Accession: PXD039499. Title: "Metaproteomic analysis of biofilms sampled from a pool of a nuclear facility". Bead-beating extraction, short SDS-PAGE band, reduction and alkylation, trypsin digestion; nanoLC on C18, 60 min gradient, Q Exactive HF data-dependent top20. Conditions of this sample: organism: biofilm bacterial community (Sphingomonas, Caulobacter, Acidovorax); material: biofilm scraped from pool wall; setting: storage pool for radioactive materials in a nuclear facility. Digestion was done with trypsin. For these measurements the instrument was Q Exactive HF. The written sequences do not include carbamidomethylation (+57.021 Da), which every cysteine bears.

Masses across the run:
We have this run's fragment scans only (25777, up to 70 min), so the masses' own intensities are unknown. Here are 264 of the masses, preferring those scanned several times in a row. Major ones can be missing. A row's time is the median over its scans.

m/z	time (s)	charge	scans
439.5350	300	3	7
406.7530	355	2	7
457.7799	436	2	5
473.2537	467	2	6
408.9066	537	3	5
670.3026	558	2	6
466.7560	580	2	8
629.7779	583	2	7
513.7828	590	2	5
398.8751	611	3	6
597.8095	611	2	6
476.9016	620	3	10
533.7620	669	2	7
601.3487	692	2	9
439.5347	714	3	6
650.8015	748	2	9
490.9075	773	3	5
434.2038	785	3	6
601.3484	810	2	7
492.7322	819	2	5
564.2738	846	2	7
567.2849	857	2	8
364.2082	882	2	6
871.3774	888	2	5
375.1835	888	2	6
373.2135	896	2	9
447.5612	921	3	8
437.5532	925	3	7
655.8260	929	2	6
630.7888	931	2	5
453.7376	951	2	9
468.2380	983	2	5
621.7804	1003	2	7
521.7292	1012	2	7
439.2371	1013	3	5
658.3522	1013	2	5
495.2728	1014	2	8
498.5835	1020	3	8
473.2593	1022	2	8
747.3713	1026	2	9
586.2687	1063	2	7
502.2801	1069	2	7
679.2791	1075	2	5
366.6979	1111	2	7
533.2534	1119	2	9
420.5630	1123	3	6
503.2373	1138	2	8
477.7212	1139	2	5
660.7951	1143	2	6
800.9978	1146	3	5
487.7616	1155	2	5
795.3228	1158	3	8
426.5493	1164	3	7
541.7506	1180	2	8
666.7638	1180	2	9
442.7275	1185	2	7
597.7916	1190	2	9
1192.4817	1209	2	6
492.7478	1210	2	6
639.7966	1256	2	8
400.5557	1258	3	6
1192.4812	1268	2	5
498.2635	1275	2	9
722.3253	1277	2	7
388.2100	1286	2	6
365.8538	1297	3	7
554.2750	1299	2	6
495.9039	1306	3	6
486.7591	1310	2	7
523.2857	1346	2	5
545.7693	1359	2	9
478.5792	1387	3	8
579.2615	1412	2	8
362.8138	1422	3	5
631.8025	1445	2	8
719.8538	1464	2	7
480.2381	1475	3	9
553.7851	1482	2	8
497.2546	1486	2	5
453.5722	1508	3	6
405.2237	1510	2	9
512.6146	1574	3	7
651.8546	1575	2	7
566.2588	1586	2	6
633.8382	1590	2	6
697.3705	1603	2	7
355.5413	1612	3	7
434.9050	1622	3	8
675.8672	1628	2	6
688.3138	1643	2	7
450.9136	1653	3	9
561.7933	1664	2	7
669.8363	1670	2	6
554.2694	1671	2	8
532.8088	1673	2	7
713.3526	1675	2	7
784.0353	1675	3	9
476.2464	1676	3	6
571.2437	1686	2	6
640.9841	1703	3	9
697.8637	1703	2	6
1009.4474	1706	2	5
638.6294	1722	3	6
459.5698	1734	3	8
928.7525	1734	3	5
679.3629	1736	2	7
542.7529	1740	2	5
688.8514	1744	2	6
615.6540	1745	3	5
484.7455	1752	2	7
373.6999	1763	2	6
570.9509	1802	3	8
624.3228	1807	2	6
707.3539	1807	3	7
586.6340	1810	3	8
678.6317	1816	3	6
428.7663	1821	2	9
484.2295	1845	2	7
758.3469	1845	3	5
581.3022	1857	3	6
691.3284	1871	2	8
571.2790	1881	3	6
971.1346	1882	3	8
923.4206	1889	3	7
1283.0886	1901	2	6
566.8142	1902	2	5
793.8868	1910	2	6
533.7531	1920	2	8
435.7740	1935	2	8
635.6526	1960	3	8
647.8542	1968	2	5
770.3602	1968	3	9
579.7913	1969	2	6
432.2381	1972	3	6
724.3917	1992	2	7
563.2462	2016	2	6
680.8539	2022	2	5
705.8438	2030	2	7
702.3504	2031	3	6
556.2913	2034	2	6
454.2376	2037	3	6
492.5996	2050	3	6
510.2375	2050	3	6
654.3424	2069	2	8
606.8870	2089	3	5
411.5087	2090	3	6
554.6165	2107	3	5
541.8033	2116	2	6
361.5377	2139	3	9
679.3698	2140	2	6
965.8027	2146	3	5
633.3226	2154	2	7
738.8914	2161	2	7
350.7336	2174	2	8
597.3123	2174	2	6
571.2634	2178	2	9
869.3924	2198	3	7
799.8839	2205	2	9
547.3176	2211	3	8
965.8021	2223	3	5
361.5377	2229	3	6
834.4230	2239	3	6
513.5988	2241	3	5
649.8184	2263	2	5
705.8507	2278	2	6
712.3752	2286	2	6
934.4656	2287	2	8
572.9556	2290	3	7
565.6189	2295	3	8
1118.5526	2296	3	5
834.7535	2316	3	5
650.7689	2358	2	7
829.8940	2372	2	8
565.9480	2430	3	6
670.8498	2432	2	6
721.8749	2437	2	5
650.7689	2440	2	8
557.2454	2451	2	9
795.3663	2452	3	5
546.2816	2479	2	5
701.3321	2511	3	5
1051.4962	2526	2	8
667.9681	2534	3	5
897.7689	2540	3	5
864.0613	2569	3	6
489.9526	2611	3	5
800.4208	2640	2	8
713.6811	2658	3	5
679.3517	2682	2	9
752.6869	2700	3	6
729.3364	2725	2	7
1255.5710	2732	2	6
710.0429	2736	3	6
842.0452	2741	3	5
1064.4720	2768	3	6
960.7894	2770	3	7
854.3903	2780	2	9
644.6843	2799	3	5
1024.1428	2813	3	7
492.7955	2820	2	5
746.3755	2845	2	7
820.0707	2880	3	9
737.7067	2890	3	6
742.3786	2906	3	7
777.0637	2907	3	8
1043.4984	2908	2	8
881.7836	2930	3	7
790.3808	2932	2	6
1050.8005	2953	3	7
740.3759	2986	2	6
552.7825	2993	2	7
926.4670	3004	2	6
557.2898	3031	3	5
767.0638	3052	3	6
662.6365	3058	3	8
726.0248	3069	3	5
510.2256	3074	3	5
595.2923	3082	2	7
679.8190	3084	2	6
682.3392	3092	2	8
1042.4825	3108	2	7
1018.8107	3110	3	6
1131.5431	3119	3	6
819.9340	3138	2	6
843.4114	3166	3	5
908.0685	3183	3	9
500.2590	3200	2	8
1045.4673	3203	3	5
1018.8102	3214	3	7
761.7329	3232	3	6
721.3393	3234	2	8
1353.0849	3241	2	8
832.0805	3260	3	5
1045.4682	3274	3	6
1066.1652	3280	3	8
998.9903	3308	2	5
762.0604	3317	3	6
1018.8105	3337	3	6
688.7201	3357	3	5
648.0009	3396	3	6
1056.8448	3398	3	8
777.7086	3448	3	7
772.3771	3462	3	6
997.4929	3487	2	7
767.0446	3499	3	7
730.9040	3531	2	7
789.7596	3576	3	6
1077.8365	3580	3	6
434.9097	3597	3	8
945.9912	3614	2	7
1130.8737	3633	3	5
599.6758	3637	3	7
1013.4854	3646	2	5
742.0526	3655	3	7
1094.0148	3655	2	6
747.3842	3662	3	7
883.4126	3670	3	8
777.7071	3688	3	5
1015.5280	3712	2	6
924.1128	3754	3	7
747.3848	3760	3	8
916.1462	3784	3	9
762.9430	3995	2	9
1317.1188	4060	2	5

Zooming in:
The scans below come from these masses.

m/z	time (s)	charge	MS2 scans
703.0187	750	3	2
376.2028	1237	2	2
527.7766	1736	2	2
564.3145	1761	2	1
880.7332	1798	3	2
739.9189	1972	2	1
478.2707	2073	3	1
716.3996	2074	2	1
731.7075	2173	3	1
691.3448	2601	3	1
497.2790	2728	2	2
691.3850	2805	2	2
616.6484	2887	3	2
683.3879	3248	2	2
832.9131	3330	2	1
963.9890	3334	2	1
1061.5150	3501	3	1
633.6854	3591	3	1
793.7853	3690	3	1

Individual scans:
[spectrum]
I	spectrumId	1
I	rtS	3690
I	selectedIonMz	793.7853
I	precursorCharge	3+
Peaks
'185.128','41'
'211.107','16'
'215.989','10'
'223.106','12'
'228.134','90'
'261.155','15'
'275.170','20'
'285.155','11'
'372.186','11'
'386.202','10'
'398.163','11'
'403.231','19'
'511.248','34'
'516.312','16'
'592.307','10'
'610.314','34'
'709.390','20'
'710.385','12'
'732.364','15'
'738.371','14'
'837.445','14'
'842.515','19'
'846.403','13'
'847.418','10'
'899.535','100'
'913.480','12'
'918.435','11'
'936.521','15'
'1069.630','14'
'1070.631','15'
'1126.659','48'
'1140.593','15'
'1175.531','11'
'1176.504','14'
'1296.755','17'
Best match: VQPGENIVVFGLGGIGLNVIQGAK
Assignment confidence: 99%
What each peak is: b2-NH3 = 211.107 | b2 = 228.134 | y3 = 275.170 | internal GLN = 285.155 | y4-NH3 = 386.202 | internal PGEN = 398.163 | y4 = 403.231 | b5 = 511.248 | y5 = 516.312 | internal PGENIV = 610.314 | a7 = 710.385 | b7 = 738.371 | b8 = 837.445 | y8 = 842.515 | y9 = 899.535 | b9 = 936.521 | y11 = 1069.630 | y11 13C = 1070.631 | y12 = 1126.659 | b11 = 1140.593 | y14 = 1296.755

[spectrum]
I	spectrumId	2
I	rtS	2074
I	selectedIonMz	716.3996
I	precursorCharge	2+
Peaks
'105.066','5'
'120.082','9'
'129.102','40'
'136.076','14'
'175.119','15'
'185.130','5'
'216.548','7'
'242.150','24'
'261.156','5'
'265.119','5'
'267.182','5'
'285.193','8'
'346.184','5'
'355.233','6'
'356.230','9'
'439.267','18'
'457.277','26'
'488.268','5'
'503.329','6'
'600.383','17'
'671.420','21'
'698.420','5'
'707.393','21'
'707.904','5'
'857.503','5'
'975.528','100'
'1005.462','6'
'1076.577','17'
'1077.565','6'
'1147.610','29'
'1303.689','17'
Best match: KGVATPYDVVVAGR
Assignment confidence: 90%
What each peak is: Y immonium = 136.076 | y1 = 175.119 | b3-H2O = 267.182 | b3 = 285.193 | b4 = 356.230 | b5-H2O = 439.267 | b5 = 457.277 | y9++ = 488.268 | y6 = 600.383 | precursor-H2O++ = 707.393 | y9 = 975.528 | y10 = 1076.577 | y11 = 1147.610

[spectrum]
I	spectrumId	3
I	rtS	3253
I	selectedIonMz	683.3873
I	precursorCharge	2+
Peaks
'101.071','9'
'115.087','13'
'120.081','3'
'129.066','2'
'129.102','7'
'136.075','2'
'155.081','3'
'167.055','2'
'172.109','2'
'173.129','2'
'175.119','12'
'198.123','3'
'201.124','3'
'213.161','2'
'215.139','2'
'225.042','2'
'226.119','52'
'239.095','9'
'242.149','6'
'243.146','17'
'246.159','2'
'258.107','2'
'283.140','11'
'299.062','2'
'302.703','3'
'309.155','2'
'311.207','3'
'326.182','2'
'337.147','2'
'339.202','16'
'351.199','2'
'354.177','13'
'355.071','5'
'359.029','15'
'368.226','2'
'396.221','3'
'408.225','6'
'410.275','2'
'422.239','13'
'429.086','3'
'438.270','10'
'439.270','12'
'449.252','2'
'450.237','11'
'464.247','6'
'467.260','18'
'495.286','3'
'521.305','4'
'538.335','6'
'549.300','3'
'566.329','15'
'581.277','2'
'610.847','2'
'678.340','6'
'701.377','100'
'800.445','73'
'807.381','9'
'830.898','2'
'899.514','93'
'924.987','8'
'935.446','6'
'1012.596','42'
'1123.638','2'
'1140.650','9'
Best match: AGPQLVVPMLNAR
Assignment confidence: 99%
What each peak is: a2 = 101.071 | b2 = 129.066 | internal GP = 155.081 | y1 = 175.119 | a3 = 198.123 | internal LV = 213.161 | b3 = 226.119 | internal QL = 242.149 | y2 = 246.159 | internal GPQ = 283.140 | a4 = 326.182 | b4-NH3 = 337.147 | internal PQL = 339.202 | b4 = 354.177 | internal PQLV = 438.270 | b5-H2O = 449.252 | b5-NH3 = 450.237 | b5 = 467.260 | a6 = 538.335 | b6-NH3 = 549.300 | b6 = 566.329 | y11-NH3++ = 610.847 | y6 = 701.377 | y7 = 800.445 | y8 = 899.514 | y9 = 1012.596 | y10-NH3 = 1123.638 | y10 = 1140.650

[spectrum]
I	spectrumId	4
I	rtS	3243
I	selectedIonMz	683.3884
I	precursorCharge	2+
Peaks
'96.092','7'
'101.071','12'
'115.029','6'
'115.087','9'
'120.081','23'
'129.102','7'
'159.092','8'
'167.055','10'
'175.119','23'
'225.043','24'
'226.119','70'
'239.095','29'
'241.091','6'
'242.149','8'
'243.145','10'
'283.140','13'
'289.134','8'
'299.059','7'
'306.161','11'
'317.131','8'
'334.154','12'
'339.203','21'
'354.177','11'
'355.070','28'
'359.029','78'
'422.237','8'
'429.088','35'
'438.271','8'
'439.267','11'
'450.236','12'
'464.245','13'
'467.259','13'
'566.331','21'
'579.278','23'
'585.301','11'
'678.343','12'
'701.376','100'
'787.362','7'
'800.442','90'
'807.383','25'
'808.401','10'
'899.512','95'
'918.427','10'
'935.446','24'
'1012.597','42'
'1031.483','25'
The same precursor as scan 3 and at about the same time. Recurring here: scan 3's b4, b5, b6, y1, y6, y7, y8 and y9.
Best match: AGPQLVVPMLNAR
Assignment confidence: 99%
What each peak is: a2 = 101.071 | y1 = 175.119 | b3 = 226.119 | internal QL = 242.149 | internal GPQ = 283.140 | internal PQL = 339.203 | b4 = 354.177 | internal PQLV = 438.271 | a5 = 439.267 | b5-NH3 = 450.236 | b5 = 467.259 | b6 = 566.331 | y6 = 701.376 | y7 = 800.442 | y8 = 899.512 | y9 = 1012.597

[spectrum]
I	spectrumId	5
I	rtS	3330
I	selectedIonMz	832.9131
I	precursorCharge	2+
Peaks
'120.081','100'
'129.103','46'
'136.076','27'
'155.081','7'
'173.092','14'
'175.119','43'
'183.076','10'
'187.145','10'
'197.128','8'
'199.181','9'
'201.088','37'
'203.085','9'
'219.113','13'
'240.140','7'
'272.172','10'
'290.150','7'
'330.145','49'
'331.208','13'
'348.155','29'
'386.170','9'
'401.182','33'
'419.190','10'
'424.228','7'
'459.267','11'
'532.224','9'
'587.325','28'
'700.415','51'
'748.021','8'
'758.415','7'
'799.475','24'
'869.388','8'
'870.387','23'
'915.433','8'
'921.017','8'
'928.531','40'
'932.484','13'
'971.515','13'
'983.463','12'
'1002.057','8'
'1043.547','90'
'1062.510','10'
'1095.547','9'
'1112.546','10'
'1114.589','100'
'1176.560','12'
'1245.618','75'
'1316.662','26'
Best match: EAFAMADEVLQQGVR at M+1
Assignment confidence: 99%
What each peak is: F immonium = 120.081 | a2 = 173.092 | y1 = 175.119 | b2-H2O = 183.076 | b2 = 201.088 | internal AM = 203.085 | internal AF = 219.113 | internal AFA = 290.150 | b3-H2O = 330.145 | y3 = 331.208 | b3 = 348.155 | b4-H2O = 401.182 | b4 = 419.190 | y4 = 459.267 | b5-H2O = 532.224 | y5 = 587.325 | y6 = 700.415 | y7 = 799.475 | y8 = 928.531 | y9 = 1043.547 | y10 = 1114.589 | y11 = 1245.618 | y12 = 1316.662

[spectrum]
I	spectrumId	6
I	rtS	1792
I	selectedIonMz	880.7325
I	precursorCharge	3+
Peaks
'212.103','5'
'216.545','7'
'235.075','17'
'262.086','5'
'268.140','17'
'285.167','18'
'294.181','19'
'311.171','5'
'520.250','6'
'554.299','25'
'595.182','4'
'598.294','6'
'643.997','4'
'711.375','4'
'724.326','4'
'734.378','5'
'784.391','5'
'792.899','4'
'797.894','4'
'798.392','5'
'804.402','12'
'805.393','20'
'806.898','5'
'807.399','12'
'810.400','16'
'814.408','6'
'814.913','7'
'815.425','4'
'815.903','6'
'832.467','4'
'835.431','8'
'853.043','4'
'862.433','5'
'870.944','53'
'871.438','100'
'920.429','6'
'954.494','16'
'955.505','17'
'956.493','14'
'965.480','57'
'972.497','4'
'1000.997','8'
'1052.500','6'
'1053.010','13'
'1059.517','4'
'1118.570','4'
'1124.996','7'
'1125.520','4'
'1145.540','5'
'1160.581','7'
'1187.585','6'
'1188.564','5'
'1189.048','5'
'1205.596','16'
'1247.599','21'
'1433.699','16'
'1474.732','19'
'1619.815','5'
Best match: no confident match

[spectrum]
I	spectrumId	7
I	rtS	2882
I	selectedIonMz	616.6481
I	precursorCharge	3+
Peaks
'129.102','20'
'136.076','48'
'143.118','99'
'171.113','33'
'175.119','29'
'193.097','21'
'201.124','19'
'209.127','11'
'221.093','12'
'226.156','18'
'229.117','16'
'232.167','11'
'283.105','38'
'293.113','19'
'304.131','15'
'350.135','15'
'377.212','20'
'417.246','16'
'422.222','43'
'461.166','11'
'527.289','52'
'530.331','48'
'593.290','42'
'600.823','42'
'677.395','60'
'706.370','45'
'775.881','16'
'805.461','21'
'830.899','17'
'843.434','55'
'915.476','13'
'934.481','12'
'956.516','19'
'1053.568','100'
Best match: AVQGYEFPIHLTDTTR
Assignment confidence: 99%
What each peak is: Y immonium = 136.076 | a2 = 143.118 | b2 = 171.113 | y1 = 175.119 | internal GY-CO = 193.097 | internal GY = 221.093 | internal YE = 293.113 | internal GYE = 350.135 | y3 = 377.212 | y7++ = 422.222 | y9++ = 527.289 | y5 = 593.290 | y10++ = 600.823 | y6 = 706.370 | y14-NH3++ = 830.899 | y7 = 843.434 | y8 = 956.516 | y9 = 1053.568

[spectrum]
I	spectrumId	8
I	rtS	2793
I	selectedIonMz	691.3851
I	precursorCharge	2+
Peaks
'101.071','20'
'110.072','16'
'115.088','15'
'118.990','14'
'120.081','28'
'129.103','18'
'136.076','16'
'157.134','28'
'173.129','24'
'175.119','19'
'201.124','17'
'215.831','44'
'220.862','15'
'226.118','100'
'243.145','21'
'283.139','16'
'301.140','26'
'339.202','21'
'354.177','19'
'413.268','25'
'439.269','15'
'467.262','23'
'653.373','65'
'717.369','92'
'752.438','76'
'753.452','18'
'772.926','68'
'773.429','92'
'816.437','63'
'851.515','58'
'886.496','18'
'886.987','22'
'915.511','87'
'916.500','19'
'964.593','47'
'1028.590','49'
Relative to scan 4, the neutral mass is about 15.99 Da heavier. The peaks in common include that scan's b3, b4, b5 and y1. Shifted by that mass: scan 4's y6 to 717.369, y7 to 816.437, y8 to 915.511, y9 to 1028.590.
Best match: AGPQLVVPM[+15.9949]LNAR
Assignment confidence: 99%
What each peak is: a2 = 101.071 | y1 = 175.119 | b3 = 226.118 | internal GPQ = 283.139 | internal PQL = 339.202 | b4 = 354.177 | a5 = 439.269 | b5 = 467.262 | y6-CH4SO = 653.373 | y6 = 717.369 | y7-CH4SO = 752.438 | y7 = 816.437 | y8-CH4SO = 851.515 | y8 = 915.511 | y9-CH4SO = 964.593 | y9 = 1028.590

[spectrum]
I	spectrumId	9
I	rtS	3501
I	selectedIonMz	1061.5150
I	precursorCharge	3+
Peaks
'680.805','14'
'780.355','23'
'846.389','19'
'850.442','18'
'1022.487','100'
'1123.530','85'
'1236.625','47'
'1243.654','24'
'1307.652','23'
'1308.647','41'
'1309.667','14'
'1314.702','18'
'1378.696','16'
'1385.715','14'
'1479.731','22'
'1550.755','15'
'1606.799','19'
Best match: LQSQSTSNPCSVAQAAATAALTGDQSFLAER at M+2
Assignment confidence: 90%
What each peak is: b8 = 846.389 | y7 = 850.442 | y9 = 1022.487 | y10 = 1123.530 | y11 = 1236.625 | y12 = 1307.652 | y12 13C = 1308.647 | y13 = 1378.696 | y14 = 1479.731 | y15 = 1550.755

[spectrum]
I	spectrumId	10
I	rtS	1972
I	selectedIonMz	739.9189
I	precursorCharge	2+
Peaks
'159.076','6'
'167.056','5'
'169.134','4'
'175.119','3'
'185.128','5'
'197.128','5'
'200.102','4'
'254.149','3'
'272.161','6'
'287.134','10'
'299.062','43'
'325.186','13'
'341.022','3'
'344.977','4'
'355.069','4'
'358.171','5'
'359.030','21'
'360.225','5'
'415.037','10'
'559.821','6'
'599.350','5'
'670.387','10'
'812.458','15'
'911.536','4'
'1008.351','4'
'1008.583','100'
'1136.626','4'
Best match: LASAQPVAAAPVVER
Assignment confidence: 99%
What each peak is: internal AS = 159.076 | internal PV-CO = 169.134 | y1 = 175.119 | b2 = 185.128 | internal PV = 197.128 | internal AQ = 200.102 | b3-H2O = 254.149 | b3 = 272.161 | y2-NH3 = 287.134 | b4-H2O = 325.186 | internal ASAQ = 358.171 | y11-H2O++ = 559.821 | y5 = 599.350 | y6 = 670.387 | y8 = 812.458 | y9 = 911.536 | y10 = 1008.583

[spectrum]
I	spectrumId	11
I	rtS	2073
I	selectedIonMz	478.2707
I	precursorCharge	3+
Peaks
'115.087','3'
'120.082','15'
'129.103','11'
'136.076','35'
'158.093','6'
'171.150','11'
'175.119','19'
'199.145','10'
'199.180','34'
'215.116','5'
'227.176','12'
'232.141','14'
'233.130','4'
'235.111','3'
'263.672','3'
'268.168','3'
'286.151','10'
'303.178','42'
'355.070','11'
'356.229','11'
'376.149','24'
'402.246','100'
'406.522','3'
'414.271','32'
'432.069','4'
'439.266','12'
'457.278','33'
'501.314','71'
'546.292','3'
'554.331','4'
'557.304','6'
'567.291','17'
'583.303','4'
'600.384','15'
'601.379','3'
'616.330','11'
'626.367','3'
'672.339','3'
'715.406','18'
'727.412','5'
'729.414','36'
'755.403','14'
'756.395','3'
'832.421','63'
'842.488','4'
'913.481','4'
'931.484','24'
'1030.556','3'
Best match: KGVATPYDVVVAGR at M+1
Assignment confidence: 99%
What each peak is: Y immonium = 136.076 | y1-NH3 = 158.093 | internal VV-CO = 171.150 | y1 = 175.119 | internal VV = 199.145 | y2-NH3 = 215.116 | y2 = 232.141 | b3-NH3 = 268.168 | y3-NH3 = 286.151 | y3 = 303.178 | b4 = 356.229 | internal PYD = 376.149 | y4 = 402.246 | b5-H2O = 439.266 | b5 = 457.278 | y5 = 501.314 | b6 = 554.331 | y6 = 600.384 | y7 = 715.406 | b8 = 832.421 | b9-H2O = 913.481 | b9 = 931.484 | b10 = 1030.556

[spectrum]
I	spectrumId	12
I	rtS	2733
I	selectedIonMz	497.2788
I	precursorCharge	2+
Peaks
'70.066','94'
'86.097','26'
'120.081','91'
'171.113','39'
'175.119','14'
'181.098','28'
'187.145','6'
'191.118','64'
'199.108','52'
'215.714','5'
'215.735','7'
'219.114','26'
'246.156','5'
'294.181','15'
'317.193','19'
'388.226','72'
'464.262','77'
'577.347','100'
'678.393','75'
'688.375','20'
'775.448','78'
Best match: FAPTIFAAR
Assignment confidence: 99%
What each peak is: P immonium = 70.066 | L/I immonium = 86.097 | F immonium = 120.081 | internal PT-CO = 171.113 | y1 = 175.119 | internal PT-H2O = 181.098 | a2 = 191.118 | internal PT = 199.108 | b2 = 219.114 | y2 = 246.156 | y3 = 317.193 | y7++ = 388.226 | y4 = 464.262 | y5 = 577.347 | y6 = 678.393 | y7 = 775.448

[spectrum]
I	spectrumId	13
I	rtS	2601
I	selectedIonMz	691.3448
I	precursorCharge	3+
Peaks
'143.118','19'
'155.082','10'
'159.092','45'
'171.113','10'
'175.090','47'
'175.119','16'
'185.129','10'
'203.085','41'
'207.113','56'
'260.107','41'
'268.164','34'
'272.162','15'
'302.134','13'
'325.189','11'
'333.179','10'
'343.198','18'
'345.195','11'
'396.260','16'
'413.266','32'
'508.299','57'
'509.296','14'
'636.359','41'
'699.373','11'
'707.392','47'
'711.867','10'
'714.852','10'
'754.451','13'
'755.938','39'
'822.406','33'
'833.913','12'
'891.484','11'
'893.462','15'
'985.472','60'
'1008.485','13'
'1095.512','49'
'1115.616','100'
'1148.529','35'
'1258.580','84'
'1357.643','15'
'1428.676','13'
Best match: AMGIATVAVYSDADAGAPHVR
Assignment confidence: 99%
What each peak is: internal GI-CO = 143.118 | internal GI = 171.113 | a2 = 175.090 | y1 = 175.119 | internal IA = 185.129 | b2 = 203.085 | b3 = 260.107 | internal ATV = 272.162 | internal GIAT = 343.198 | y4 = 508.299 | y6 = 636.359 | y7 = 707.392 | y14++ = 714.852 | y8 = 822.406 | y9 = 893.462 | y10 = 1008.485 | y11 = 1095.512 | y12 = 1258.580 | y13 = 1357.643 | y14 = 1428.676

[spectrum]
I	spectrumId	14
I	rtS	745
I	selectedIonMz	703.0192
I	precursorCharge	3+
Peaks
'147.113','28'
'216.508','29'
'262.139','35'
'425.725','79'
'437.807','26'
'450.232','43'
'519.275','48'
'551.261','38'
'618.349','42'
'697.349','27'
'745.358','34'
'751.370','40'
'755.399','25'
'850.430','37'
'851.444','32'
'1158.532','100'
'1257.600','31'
Best match: VKEHQEVVGSDGSHVGTVDK
Assignment confidence: 99%
What each peak is: y1 = 147.113 | y2 = 262.139 | b7++ = 425.725 | y9++ = 450.232 | y5 = 519.275 | y11++ = 551.261 | y6 = 618.349 | precursor-NH3+++ = 697.349 | b14++ = 745.358 | b6 = 751.370 | y7 = 755.399 | b7 = 850.430 | y12 = 1158.532 | y13 = 1257.600

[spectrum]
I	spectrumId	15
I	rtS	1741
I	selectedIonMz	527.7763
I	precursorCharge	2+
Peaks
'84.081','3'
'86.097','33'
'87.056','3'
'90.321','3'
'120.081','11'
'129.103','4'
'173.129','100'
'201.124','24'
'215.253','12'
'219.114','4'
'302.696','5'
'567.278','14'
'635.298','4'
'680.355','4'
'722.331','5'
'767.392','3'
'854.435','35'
Best match: SLSSISTTMK
Assignment confidence: 90%
What each peak is: K-NH3 immonium = 84.081 | L/I immonium = 86.097 | y1-H2O = 129.103 | a2 = 173.129 | b2 = 201.124 | y5 = 567.278 | y6 = 680.355 | y7 = 767.392 | y8 = 854.435

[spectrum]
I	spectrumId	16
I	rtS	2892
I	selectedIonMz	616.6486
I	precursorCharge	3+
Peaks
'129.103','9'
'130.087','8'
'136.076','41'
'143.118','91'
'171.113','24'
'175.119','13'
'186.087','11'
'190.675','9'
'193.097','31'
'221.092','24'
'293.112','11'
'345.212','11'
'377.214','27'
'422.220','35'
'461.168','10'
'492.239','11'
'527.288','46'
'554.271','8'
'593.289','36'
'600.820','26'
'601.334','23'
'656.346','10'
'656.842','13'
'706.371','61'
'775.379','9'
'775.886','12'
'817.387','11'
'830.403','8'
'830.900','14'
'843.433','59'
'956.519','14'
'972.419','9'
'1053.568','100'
The same precursor as scan 7 and at about the same time. The peaks in common include that scan's y5, y6, y7, y7++, y8, y9, y9++ and y10++.
Best match: AVQGYEFPIHLTDTTR
Assignment confidence: 99%
What each peak is: Y immonium = 136.076 | a2 = 143.118 | b2 = 171.113 | y1 = 175.119 | internal QG = 186.087 | internal GY-CO = 193.097 | internal GY = 221.092 | internal YE = 293.112 | y3 = 377.214 | y7++ = 422.220 | y4 = 492.239 | y9++ = 527.288 | y5 = 593.289 | y10++ = 600.820 | y11-H2O++ = 656.346 | y11-H2O++ 13C = 656.842 | y6 = 706.371 | y13++ = 775.379 | y13++ 13C = 775.886 | y14-H2O++ = 830.403 | y14-NH3++ = 830.900 | y7 = 843.433 | y8 = 956.519 | y9 = 1053.568

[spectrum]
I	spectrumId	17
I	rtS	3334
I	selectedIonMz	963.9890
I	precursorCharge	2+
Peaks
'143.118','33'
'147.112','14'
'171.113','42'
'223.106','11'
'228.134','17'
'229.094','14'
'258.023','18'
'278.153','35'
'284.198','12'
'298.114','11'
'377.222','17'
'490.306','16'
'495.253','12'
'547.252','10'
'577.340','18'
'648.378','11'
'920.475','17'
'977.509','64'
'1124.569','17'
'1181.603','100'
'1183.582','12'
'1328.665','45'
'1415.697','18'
Best match: AVLNNSFGFGGTNASLVMK
Assignment confidence: 99%
What each peak is: a2 = 143.118 | y1 = 147.112 | b2 = 171.113 | internal LN = 228.134 | internal NN = 229.094 | y2 = 278.153 | b3 = 284.198 | y3 = 377.222 | y4 = 490.306 | b5-NH3 = 495.253 | y5 = 577.340 | y6 = 648.378 | y9 = 920.475 | y10 = 977.509 | y11 = 1124.569 | y12 = 1181.603 | y13 = 1328.665 | y14 = 1415.697

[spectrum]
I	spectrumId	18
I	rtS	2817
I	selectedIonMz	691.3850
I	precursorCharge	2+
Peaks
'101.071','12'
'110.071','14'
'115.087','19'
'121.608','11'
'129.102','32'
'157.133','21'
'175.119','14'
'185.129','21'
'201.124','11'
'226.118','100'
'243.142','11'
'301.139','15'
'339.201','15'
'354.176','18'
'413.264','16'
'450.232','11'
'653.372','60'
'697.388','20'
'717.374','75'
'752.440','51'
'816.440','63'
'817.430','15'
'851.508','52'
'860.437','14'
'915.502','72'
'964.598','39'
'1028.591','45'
The same precursor as scan 8 and at about the same time. Recurring here: scan 8's b3, b4, y1, y6, y7, y8 and y9.
Best match: AGPQLVVPM[+15.9949]LNAR
Assignment confidence: 99%
What each peak is: a2 = 101.071 | y1 = 175.119 | b3 = 226.118 | internal PQL = 339.201 | b4 = 354.176 | b5-NH3 = 450.232 | y6-CH4SO = 653.372 | y6 = 717.374 | y7-CH4SO = 752.440 | y7 = 816.440 | y8-CH4SO = 851.508 | y8 = 915.502 | y9-CH4SO = 964.598 | y9 = 1028.591

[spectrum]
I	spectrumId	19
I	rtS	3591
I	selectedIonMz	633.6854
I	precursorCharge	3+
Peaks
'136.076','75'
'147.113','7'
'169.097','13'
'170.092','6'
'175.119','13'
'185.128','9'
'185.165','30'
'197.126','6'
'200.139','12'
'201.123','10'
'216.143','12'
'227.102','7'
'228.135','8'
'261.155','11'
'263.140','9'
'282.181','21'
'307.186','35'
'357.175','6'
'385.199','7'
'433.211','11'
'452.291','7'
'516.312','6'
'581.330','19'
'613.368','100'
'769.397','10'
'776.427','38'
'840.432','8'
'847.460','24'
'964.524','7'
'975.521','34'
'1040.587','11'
Best match: LVPALVAEMGAAYPELVR
Assignment confidence: 90%
What each peak is: Y immonium = 136.076 | internal PA = 169.097 | y1 = 175.119 | internal AL = 185.128 | a2 = 185.165 | internal VP = 197.126 | internal PE = 227.102 | internal PAL = 282.181 | y5++ = 307.186 | y4 = 516.312 | internal PALVAE = 581.330 | y5 = 613.368 | y6 = 776.427 | y7 = 847.460 | y9 = 975.521

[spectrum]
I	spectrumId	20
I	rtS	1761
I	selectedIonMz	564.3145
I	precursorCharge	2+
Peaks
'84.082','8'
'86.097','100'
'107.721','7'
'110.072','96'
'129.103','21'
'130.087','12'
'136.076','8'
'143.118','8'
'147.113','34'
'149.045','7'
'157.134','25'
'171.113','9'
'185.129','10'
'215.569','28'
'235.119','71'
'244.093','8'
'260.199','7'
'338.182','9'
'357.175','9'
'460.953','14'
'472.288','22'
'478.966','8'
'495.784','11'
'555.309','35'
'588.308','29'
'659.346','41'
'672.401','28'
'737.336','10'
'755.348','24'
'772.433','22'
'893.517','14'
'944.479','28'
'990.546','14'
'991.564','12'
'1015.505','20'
Best match: HPSVYGNLLK
Assignment confidence: 99%
What each peak is: K-NH3 immonium = 84.082 | L/I immonium = 86.097 | H immonium = 110.072 | y1-H2O = 129.103 | y1-NH3 = 130.087 | Y immonium = 136.076 | y1 = 147.113 | b2 = 235.119 | y2 = 260.199 | y9++ = 495.784 | precursor-H2O++ = 555.309 | b7-H2O = 737.336 | b7 = 755.348 | y8 = 893.517

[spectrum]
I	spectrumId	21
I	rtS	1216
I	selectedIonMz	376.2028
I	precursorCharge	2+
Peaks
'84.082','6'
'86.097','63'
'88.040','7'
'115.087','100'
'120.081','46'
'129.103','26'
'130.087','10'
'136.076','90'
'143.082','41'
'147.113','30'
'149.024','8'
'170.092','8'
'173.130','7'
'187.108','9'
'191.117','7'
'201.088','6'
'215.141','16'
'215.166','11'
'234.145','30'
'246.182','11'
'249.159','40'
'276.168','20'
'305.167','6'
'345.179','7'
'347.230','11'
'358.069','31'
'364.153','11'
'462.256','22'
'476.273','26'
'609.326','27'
Best match: AAFDTVK
Assignment confidence: 99%
What each peak is: K-NH3 immonium = 84.082 | D immonium = 88.040 | a2 = 115.087 | F immonium = 120.081 | y1-H2O = 129.103 | y1-NH3 = 130.087 | b2 = 143.082 | y1 = 147.113 | y2 = 246.182 | y5++ = 305.167 | y3 = 347.230 | internal FDT = 364.153 | y4 = 462.256 | y5 = 609.326

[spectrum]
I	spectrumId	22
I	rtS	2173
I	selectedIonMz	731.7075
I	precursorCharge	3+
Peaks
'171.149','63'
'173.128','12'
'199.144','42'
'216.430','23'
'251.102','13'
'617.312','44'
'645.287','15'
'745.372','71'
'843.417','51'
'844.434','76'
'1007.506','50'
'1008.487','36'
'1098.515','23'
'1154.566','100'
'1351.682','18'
Best match: VVEASKDNPVFYVQYAHAR
Assignment confidence: 90%
What each peak is: a2 = 171.149 | b2 = 199.144 | y5 = 617.312 | y6 = 745.372 | b8 = 843.417 | y7 = 844.434 | y8 = 1007.506 | y9 = 1154.566

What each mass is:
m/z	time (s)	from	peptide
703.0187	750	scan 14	VKEHQEVVGSDGSHVGTVDK
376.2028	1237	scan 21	AAFDTVK
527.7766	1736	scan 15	SLSSISTTMK
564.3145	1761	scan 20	HPSVYGNLLK
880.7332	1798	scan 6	not assigned
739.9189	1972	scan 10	LASAQPVAAAPVVER
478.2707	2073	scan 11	KGVATPYDVVVAGR at M+1
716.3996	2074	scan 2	KGVATPYDVVVAGR
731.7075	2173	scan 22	VVEASKDNPVFYVQYAHAR
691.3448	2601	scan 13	AMGIATVAVYSDADAGAPHVR
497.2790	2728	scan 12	FAPTIFAAR
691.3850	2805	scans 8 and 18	AGPQLVVPM[+15.9949]LNAR
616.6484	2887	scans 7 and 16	AVQGYEFPIHLTDTTR
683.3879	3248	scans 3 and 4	AGPQLVVPMLNAR
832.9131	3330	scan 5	EAFAMADEVLQQGVR at M+1
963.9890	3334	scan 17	AVLNNSFGFGGTNASLVMK
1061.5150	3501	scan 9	LQSQSTSNPCSVAQAAATAALTGDQSFLAER at M+2
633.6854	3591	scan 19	LVPALVAEMGAAYPELVR
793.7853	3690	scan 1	VQPGENIVVFGLGGIGLNVIQGAK